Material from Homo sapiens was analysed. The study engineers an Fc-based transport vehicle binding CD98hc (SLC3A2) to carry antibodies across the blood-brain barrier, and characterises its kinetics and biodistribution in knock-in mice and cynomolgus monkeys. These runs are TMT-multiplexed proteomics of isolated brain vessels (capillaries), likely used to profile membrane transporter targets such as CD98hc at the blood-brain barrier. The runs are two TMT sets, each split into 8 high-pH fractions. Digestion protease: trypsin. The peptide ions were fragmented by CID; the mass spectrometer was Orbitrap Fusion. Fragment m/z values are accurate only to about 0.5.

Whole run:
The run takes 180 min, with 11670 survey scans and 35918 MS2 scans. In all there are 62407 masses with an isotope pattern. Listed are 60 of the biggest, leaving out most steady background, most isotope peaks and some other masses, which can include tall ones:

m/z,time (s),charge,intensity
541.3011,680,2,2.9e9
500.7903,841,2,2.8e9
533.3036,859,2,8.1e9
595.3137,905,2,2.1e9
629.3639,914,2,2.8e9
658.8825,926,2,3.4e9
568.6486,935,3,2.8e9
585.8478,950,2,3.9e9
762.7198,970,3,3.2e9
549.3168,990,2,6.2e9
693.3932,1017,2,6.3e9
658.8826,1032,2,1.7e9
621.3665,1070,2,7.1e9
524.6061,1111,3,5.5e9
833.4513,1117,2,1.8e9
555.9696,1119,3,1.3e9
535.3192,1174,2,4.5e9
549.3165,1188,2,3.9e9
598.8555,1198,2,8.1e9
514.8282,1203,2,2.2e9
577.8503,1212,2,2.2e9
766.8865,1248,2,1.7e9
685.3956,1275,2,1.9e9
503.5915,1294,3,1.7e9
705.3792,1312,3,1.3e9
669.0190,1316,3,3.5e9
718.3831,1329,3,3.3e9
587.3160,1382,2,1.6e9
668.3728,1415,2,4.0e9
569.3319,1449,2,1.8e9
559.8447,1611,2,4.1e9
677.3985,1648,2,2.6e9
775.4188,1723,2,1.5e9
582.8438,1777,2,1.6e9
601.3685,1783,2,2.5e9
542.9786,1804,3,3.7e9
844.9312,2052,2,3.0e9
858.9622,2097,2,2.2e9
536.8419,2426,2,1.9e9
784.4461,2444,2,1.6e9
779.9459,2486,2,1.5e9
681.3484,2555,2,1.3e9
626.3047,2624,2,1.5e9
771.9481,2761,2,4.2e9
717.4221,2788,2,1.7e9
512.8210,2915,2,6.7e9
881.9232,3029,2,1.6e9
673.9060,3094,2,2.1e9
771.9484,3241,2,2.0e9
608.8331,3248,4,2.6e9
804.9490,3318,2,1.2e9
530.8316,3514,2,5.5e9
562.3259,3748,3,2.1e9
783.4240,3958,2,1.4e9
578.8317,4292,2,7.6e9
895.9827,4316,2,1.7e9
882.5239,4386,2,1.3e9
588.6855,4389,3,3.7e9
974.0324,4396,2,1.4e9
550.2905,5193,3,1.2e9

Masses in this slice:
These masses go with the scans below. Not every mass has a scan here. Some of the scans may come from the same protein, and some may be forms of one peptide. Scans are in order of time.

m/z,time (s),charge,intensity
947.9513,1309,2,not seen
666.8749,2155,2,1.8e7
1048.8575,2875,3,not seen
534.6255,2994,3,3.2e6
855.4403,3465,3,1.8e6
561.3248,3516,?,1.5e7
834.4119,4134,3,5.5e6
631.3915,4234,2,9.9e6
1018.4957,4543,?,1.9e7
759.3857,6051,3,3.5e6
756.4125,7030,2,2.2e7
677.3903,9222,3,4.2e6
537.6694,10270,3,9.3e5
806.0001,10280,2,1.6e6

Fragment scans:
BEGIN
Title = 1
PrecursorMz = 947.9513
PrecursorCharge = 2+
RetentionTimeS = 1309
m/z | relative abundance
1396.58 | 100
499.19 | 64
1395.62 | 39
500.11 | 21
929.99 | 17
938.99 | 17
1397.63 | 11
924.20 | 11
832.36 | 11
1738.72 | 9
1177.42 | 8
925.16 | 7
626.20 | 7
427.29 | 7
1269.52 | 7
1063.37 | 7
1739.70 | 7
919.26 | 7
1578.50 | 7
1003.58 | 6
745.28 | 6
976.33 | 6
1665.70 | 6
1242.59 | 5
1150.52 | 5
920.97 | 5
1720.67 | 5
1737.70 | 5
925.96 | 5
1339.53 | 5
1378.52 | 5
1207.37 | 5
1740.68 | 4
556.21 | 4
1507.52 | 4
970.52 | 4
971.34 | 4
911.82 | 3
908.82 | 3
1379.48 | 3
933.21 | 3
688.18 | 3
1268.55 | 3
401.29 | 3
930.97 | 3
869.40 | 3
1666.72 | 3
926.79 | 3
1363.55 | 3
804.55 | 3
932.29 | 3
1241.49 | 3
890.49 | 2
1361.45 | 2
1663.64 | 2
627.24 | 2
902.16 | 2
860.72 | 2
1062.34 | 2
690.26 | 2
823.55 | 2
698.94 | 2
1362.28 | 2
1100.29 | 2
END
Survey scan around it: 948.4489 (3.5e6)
Candidate: [TMT6plex]-SAGSWNSGSSGPGSTGNR
Chance of being right: 90%
Next best: -
Protein: Fibrinogen alpha chain (FGA, P02671)
Peaks accounted for: y7 = 688.18; y8 = 745.28; y13 = 1177.42; y14 = 1363.55; y16 = 1507.52; y17 = 1578.50; b10 = 1150.52; b11 = 1207.37; b13 = 1361.45; b17 = 1720.67; b3-H2O = 427.29; a5 = 690.26; b6 or y9 = 832.36; parent-H2O^2 = 938.99; b13+i = 1362.28

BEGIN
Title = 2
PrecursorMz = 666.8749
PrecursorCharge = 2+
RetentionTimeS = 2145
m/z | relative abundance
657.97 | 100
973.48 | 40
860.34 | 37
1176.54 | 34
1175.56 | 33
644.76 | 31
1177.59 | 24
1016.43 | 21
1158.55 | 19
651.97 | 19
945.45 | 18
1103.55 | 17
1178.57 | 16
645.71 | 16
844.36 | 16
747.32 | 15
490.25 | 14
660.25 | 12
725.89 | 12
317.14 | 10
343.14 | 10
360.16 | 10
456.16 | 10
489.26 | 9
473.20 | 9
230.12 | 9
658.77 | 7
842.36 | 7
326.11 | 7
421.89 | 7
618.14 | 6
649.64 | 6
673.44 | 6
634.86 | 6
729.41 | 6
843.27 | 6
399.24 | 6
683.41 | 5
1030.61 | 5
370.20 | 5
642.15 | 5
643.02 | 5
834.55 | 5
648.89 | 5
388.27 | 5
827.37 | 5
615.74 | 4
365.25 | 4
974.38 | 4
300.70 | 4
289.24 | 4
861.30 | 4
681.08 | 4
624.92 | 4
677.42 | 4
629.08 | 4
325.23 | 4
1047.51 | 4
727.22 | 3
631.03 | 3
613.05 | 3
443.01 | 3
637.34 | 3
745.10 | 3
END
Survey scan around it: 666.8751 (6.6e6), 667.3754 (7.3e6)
Candidate: [TMT6plex]-SATGNSILGQR
Chance of being right: 99%
Next best: -
Protein: GTPase IMAP family member 1 (GIMAP1, Q8WWP7)
Peaks accounted for: y4 = 473.20; y6 = 673.44; y8 = 844.36; y9 = 945.45; y10 = 1016.43; b1 = 317.14; b2 = 388.27; b3 = 489.26; b5 = 660.25; b6 = 747.32; b7 = 860.34; b8 = 973.48; b9 = 1030.61; b10 = 1158.55; y3-NH3 = 343.14; y4-NH3 = 456.16; y8-NH3 = 827.37; b2-H2O = 370.20; b6-H2O = 729.41; b7-H2O = 842.36; a1 = 289.24; y3 or a2 = 360.16; parent-H2O^2 = 657.97; b7+i = 861.30; b8+i = 974.38

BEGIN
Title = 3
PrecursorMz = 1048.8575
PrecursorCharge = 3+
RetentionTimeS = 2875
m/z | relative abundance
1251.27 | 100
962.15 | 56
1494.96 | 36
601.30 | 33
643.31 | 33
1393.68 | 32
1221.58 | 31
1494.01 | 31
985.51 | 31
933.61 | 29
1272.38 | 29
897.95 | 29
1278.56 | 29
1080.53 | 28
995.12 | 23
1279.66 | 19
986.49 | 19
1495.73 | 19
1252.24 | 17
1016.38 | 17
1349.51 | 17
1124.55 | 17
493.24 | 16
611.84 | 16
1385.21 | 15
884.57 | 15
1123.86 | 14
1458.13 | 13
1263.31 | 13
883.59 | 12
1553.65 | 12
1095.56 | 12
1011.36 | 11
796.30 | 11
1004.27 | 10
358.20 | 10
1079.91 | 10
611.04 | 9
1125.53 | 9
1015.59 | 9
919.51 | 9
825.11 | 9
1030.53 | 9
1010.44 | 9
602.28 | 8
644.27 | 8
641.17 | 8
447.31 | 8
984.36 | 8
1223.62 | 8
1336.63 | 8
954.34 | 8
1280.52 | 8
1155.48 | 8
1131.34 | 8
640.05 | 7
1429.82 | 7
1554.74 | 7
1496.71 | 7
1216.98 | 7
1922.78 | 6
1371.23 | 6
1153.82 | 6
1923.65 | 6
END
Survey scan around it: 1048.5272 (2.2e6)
Candidate: [TMT6plex]-YNQPFEDTPVVQM[Oxidation]ATLTYETPQGLR as its M+1 isotope
Chance of being right: 40%
Next best: [TMT6plex]-YN[Deamidated]QPFEDTPVVQM[Oxidation]ATLTYETPQGLR 5%; anything else 55%
Protein: Holliday junction recognition protein (HJURP, Q8NCD3), if the peptide is right
Peaks accounted for (top candidate): y11 = 1278.56; y11^2 = 640.05; y12 = 1349.51; y18^2 = 1011.36; b13^2 = 897.95; b14^2 = 933.61; b15^2 = 984.36; b21^2 = 1336.63; a7 = 1095.56; y20-NH3^2 or y20-H2O^2 = 1124.55; y11+i = 1279.66

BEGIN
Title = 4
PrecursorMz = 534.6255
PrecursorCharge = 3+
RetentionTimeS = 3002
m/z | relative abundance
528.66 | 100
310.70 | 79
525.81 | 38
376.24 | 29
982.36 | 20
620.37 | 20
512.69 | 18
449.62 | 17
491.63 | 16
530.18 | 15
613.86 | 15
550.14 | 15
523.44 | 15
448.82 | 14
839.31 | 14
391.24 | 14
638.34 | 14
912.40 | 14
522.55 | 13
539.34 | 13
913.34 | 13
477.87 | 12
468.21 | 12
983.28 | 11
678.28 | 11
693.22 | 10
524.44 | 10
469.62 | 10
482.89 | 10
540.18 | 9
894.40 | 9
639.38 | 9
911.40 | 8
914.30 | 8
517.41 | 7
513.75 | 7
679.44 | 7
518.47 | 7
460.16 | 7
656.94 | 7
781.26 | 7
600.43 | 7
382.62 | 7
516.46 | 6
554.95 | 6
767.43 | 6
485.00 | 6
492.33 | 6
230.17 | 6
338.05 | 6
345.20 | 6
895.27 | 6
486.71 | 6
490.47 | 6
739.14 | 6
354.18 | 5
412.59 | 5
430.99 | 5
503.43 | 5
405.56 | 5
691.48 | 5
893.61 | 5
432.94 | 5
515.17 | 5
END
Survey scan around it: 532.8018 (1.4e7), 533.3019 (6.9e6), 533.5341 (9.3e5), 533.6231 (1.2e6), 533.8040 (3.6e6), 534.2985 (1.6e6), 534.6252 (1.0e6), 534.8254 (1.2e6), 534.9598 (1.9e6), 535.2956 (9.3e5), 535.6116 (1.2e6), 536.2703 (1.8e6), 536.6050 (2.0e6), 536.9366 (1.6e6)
Candidate: YGGPNHIVGSPFK[TMT6plex]
Chance of being right: 99%
Next best: -
Protein: Filamin-B (FLNB, O75369)
Peaks accounted for: y1 = 376.24; y2 = 523.44; y3 = 620.37; y3^2 = 310.70; y4^2 = 354.18; y11^2 = 691.48; b10 = 982.36; b10^2 = 491.63; b12^2 = 613.86; b10-H2O^2 = 482.89; parent-H2O^3 = 528.66; b10+i = 983.28

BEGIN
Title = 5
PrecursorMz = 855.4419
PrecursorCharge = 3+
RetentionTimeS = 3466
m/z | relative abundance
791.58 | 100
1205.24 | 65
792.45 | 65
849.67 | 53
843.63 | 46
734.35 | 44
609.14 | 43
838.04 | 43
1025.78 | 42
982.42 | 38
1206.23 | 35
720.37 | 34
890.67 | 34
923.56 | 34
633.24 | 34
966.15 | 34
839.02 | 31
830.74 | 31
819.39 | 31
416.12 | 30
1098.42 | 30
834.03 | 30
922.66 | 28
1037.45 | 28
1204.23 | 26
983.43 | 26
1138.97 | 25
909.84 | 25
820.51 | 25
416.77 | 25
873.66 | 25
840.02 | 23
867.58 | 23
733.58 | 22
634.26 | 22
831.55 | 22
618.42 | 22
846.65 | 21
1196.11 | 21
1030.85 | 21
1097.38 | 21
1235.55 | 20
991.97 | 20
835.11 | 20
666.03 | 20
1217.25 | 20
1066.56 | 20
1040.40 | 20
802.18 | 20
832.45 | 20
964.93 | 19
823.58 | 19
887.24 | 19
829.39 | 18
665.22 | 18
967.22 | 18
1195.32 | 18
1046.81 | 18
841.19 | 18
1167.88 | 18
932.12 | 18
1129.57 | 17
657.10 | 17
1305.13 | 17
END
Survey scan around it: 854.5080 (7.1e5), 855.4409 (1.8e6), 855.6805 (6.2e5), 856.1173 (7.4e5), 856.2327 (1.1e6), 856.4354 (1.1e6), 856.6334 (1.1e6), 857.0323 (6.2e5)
Candidate: [TMT6plex]-K[TMT6plex]EDLAGGSLHDYVSNTENR as its M+1 isotope
Chance of being right: 65%
Next best: [TMT6plex]-K[TMT6plex]EDLAGGSLHDYVSNTEN[Deamidated]R 20%; [TMT6plex]-K[TMT6plex]EDLAGGSLHDYVSN[Deamidated]TENR 10%
Protein: GTPase IMAP family member 1 (GIMAP1, Q8WWP7)
Peaks accounted for (top candidate): y5 = 633.24; y6 = 720.37; y7 = 819.39; y8 = 982.42; y9 = 1097.38; b3^2 = 416.12; b7 = 1129.57; b10^2 = 734.35; b11^2 = 791.58; b13^2 = 922.66; b14^2 = 966.15; b18^2 = 1195.32; y8+i = 983.43

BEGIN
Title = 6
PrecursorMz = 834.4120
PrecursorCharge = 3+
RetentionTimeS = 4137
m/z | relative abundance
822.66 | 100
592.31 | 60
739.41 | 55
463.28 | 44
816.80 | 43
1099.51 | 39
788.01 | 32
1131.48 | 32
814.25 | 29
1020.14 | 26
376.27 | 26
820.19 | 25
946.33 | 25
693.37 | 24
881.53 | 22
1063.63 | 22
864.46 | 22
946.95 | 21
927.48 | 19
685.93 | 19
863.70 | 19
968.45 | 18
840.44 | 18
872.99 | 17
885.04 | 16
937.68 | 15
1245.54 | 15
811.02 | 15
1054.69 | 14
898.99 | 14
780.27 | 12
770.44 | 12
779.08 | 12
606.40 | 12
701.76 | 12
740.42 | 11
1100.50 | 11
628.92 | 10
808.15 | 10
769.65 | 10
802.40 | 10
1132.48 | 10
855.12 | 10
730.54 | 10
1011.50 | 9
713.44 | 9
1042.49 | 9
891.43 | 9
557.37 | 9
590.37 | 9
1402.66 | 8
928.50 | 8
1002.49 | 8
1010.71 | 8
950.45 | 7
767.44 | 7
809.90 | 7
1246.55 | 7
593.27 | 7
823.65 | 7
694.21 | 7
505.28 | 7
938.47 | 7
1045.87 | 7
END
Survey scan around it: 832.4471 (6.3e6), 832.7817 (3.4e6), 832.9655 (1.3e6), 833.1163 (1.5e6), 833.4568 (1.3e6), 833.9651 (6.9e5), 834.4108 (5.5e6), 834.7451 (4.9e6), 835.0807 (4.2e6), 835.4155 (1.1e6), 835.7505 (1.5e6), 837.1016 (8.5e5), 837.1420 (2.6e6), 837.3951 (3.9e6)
Candidate: [TMT6plex]-QFTSSTSYNR[Deamidated]GDSTFESK[TMT6plex]
Chance of being right: 85%
Next best: anything else 15%
Protein: Fibrinogen alpha chain (FGA, P02671)
Peaks accounted for: y1 = 376.27; y2 = 463.28; y3 = 592.31; y4 = 739.41; y5 = 840.44; y6 = 927.48; y7 = 1042.49; y8 = 1099.51; y9^2 = 628.92; y10^2 = 685.93; y11^2 = 767.44; y12^2 = 811.02; b2 = 505.28; b3 = 606.40; b4 = 693.37; b5 = 780.27; b6 = 881.53; b7 = 968.45; b8 = 1131.48; b9 = 1245.54; b10 = 1402.66; b10^2 = 701.76; b11^2 = 730.54; b12^2 = 788.01; b16^2 = 1020.14; b6-NH3 = 864.46; b7-H2O = 950.45; b12-H2O^2 = 779.08; b14-H2O^2 = 872.99; b17-H2O^2 = 1054.69; b17^2 or y17-H2O^2 = 1063.63; y3+i = 593.27; b4+i = 694.21; y4+i = 740.42; y6+i = 928.50; y8+i = 1100.50; b8+i = 1132.48; b9+i = 1246.55

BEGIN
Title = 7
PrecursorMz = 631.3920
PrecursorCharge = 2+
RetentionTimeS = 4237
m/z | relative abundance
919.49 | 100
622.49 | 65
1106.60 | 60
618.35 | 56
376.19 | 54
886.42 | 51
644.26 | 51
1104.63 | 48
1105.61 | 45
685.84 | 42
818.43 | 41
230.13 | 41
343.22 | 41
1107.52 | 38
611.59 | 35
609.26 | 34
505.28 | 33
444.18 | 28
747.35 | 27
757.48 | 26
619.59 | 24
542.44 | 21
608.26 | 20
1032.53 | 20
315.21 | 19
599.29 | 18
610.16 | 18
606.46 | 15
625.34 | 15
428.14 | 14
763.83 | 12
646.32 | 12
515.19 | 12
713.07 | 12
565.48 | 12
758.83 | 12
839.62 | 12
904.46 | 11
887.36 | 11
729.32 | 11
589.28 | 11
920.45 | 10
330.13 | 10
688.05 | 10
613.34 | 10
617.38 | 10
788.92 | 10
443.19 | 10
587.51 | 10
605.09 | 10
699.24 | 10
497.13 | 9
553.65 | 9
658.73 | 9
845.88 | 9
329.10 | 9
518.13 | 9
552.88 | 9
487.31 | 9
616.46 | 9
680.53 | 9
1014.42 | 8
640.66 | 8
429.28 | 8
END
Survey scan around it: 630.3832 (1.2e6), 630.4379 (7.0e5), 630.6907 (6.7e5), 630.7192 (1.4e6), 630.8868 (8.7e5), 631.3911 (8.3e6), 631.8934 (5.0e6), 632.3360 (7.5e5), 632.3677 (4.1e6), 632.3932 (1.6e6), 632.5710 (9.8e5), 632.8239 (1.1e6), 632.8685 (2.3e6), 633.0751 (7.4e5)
Candidate: [TMT6plex]-LTAEIEK[TMT6plex]
Chance of being right: 95%
Next best: -
Protein: KH domain-containing, RNA-binding, signal transduction-associated protein 1 (KHDRBS1, Q07666) (or a close relative)
Peaks accounted for: y1 = 376.19; y2 = 505.28; y3 = 618.35; y4 = 747.35; y5 = 818.43; y6 = 919.49; b1 = 343.22; b2 = 444.18; b3 = 515.19; b4 = 644.26; b5 = 757.48; b6 = 886.42; a1 = 315.21; a3 or y2-H2O = 487.31; parent-H2O^2 = 622.49; b6+i = 887.36; y6+i = 920.45

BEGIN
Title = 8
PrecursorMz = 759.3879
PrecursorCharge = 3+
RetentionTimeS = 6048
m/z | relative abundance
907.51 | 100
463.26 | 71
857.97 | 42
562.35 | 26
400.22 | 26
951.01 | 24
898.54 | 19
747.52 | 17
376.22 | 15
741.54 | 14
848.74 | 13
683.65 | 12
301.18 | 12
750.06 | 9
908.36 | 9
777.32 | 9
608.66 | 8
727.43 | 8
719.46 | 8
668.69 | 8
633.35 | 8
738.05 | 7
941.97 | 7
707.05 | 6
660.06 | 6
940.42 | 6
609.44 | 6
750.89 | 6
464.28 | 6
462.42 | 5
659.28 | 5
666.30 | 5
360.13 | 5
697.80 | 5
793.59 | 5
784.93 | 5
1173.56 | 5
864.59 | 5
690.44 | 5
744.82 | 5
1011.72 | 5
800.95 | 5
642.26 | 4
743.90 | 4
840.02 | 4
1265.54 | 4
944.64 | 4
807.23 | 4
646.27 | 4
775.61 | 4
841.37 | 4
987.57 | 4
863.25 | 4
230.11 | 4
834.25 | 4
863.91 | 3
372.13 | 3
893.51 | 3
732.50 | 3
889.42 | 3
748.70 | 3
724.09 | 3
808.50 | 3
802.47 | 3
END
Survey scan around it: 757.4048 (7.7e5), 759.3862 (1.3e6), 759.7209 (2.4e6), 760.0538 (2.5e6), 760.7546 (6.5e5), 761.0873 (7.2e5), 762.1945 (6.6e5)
Candidate: C[Carbamidomethyl]HVEVVDTPDIFSSQVSK[TMT6plex]
Chance of being right: 99%
Next best: -
Protein: GTPase IMAP family member 1 (GIMAP1, Q8WWP7)
Peaks accounted for: y1 = 376.22; y2 = 463.26; y3 = 562.35; y4 = 690.44; y6 = 864.59; y7 = 1011.72; y11^2 = 719.46; b11 = 1265.54; b11^2 = 633.35; b13^2 = 750.06; b15^2 = 857.97; b16^2 = 907.51; b17^2 = 951.01; b13-H2O^2 = 741.54; b15-H2O^2 = 848.74; b16-H2O^2 = 898.54; y5 or y12^2 = 777.32; y2+i = 464.28

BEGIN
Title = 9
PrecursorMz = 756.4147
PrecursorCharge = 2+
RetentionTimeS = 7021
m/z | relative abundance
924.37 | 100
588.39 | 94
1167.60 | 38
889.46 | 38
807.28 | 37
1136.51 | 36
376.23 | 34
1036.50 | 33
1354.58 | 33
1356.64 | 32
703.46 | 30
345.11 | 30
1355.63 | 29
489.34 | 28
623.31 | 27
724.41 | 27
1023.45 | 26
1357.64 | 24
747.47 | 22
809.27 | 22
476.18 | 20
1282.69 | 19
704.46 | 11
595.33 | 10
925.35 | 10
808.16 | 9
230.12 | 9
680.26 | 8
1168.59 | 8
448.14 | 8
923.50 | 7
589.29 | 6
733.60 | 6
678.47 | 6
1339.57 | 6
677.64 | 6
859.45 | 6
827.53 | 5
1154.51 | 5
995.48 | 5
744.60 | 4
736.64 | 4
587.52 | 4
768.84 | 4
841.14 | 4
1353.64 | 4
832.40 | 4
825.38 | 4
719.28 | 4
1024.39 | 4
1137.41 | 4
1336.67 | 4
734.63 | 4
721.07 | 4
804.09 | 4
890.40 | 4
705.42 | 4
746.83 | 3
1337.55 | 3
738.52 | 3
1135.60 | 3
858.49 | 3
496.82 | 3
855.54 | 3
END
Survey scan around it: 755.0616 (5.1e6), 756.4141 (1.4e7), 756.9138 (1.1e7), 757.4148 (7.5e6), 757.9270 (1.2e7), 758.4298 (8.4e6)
Candidate: [TMT6plex]-DMFGEDVLK[TMT6plex]
Chance of being right: 99%
Next best: -
Protein: GTPase IMAP family member 1 (GIMAP1, Q8WWP7)
Peaks accounted for: y1 = 376.23; y2 = 489.34; y3 = 588.39; y4 = 703.46; y5 = 832.40; y6 = 889.46; y7 = 1036.50; y8 = 1167.60; b1 = 345.11; b2 = 476.18; b3 = 623.31; b4 = 680.26; b5 = 809.27; b6 = 924.37; b7 = 1023.45; b8 = 1136.51; a2 = 448.14; a3 = 595.33; a7 = 995.48; parent-H2O^2 = 747.47; y3+i = 589.29; y4+i = 704.46; y6+i = 890.40; b6+i = 925.35; b7+i = 1024.39; b8+i = 1137.41; y8+i = 1168.59

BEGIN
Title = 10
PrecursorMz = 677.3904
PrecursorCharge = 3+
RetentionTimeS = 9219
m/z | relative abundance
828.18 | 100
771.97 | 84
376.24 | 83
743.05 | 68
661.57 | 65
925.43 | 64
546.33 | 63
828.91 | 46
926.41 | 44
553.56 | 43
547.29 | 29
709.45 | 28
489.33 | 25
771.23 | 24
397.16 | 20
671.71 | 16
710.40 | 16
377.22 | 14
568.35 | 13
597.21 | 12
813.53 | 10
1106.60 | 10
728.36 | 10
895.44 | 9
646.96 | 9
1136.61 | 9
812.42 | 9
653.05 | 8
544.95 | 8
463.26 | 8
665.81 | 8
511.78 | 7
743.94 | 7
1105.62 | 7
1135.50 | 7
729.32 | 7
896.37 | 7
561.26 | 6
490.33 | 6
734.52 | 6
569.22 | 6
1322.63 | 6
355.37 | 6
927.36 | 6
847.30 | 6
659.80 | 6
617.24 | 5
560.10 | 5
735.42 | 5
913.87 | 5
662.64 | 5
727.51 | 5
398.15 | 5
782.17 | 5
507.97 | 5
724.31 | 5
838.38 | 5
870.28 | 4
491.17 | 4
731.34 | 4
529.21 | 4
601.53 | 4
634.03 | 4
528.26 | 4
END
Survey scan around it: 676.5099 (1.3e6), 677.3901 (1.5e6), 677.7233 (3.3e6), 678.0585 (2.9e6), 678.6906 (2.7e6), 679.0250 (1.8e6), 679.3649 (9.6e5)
Candidate: unassigned

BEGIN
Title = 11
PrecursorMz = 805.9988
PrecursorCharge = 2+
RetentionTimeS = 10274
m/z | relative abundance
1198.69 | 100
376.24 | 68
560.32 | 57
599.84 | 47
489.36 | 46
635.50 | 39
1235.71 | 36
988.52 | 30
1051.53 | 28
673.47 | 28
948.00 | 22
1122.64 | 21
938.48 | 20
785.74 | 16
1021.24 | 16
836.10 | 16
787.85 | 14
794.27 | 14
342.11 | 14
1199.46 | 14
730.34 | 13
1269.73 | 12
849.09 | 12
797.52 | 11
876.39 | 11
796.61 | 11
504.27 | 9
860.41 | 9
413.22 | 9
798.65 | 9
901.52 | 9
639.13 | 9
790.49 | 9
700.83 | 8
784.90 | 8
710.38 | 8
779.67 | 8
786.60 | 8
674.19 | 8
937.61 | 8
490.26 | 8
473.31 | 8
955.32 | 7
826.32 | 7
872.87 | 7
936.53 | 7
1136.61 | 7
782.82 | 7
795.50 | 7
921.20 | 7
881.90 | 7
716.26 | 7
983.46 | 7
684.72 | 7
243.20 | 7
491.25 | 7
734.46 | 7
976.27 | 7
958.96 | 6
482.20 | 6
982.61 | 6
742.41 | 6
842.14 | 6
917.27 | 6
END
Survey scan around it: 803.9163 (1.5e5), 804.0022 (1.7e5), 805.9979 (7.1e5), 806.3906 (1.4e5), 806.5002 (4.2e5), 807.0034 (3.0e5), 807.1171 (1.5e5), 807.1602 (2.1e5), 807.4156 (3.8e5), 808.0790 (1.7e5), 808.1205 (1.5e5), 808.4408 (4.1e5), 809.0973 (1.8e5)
Candidate: LEVAPISDIIAIK[TMT6plex]
Chance of being right: 99%
Next best: -
Protein: Electron transfer flavoprotein subunit alpha, mitochondrial (ETFA, P13804)
Peaks accounted for: y1 = 376.24; y2 = 489.36; y3 = 560.32; y4 = 673.47; y6 = 901.52; y7 = 988.52; y9 = 1198.69; y9^2 = 599.84; y10 = 1269.73; y10^2 = 635.50; b2 = 243.20; b3 = 342.11; b4 = 413.22; b7 = 710.38; b9 = 938.48; b10 = 1051.53; b11 = 1122.64; b12 = 1235.71; a5 = 482.20; y2+i = 490.26

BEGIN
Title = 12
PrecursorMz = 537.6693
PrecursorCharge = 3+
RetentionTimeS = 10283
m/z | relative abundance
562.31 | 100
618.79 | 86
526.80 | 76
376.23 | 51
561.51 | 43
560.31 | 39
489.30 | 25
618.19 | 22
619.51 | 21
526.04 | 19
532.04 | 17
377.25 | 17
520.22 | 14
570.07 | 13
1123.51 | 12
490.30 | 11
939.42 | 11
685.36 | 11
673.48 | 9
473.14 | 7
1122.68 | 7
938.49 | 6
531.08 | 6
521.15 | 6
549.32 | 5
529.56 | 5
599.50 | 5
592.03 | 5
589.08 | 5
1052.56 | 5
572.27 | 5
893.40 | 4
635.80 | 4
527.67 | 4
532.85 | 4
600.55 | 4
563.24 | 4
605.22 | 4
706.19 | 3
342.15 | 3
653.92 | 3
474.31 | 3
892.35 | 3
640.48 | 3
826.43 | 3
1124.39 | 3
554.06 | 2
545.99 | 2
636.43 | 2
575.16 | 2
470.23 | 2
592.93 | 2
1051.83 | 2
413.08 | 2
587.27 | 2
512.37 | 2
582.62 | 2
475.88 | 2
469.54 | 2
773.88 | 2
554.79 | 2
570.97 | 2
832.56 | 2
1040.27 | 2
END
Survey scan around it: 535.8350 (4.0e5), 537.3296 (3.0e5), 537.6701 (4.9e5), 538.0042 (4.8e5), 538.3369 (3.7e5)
The same neutral mass as scan 11, at another charge and at about the same time. The peaks in common include that scan's b3, b9, b11, y1, y2, y3 and y4.
Candidate: LEVAPISDIIAIK[TMT6plex]
Chance of being right: 99%
Next best: -
Protein: Electron transfer flavoprotein subunit alpha, mitochondrial (ETFA, P13804)
Peaks accounted for: y1 = 376.23; y2 = 489.30; y3 = 560.31; y4 = 673.48; y11^2 = 685.36; b3 = 342.15; b9 = 938.49; b10^2 = 526.80; b11 = 1122.68; b11^2 = 562.31; b12^2 = 618.79; y1+i = 377.25; y2+i = 490.30

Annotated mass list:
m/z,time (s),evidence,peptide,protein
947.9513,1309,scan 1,[TMT6plex]-SAGSWNSGSSGPGSTGNR,FGA
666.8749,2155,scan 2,[TMT6plex]-SATGNSILGQR,GIMAP1
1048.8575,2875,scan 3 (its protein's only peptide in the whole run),[TMT6plex]-YNQPFEDTPVVQM[Oxidation]ATLTYETPQGLR as its M+1 isotope (only a guess),"HJURP, if the peptide is right (rests on one peptide)"
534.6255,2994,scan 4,YGGPNHIVGSPFK[TMT6plex],FLNB
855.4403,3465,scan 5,[TMT6plex]-K[TMT6plex]EDLAGGSLHDYVSNTENR as its M+1 isotope (uncertain),GIMAP1
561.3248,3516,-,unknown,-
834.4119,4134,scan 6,[TMT6plex]-QFTSSTSYNR[Deamidated]GDSTFESK[TMT6plex],FGA
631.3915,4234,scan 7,[TMT6plex]-LTAEIEK[TMT6plex],KHDRBS1 (or a close relative)
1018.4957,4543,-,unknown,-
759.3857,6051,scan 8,C[Carbamidomethyl]HVEVVDTPDIFSSQVSK[TMT6plex],GIMAP1
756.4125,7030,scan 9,[TMT6plex]-DMFGEDVLK[TMT6plex],GIMAP1
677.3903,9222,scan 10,unknown,-
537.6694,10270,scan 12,LEVAPISDIIAIK[TMT6plex],ETFA
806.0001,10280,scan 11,LEVAPISDIIAIK[TMT6plex],ETFA

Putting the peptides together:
- Scans 1 and 6: 2 peptides of Fibrinogen alpha chain (FGA, P02671). These scans cover residues 291-308 and 582-599 of its 866 residues.
- Scans 2, 5, 8 and 9: 4 peptides of GTPase IMAP family member 1 (GIMAP1, Q8WWP7). These scans cover residues 41-51, 76-93, 137-145 and 154-172 of its 306 residues.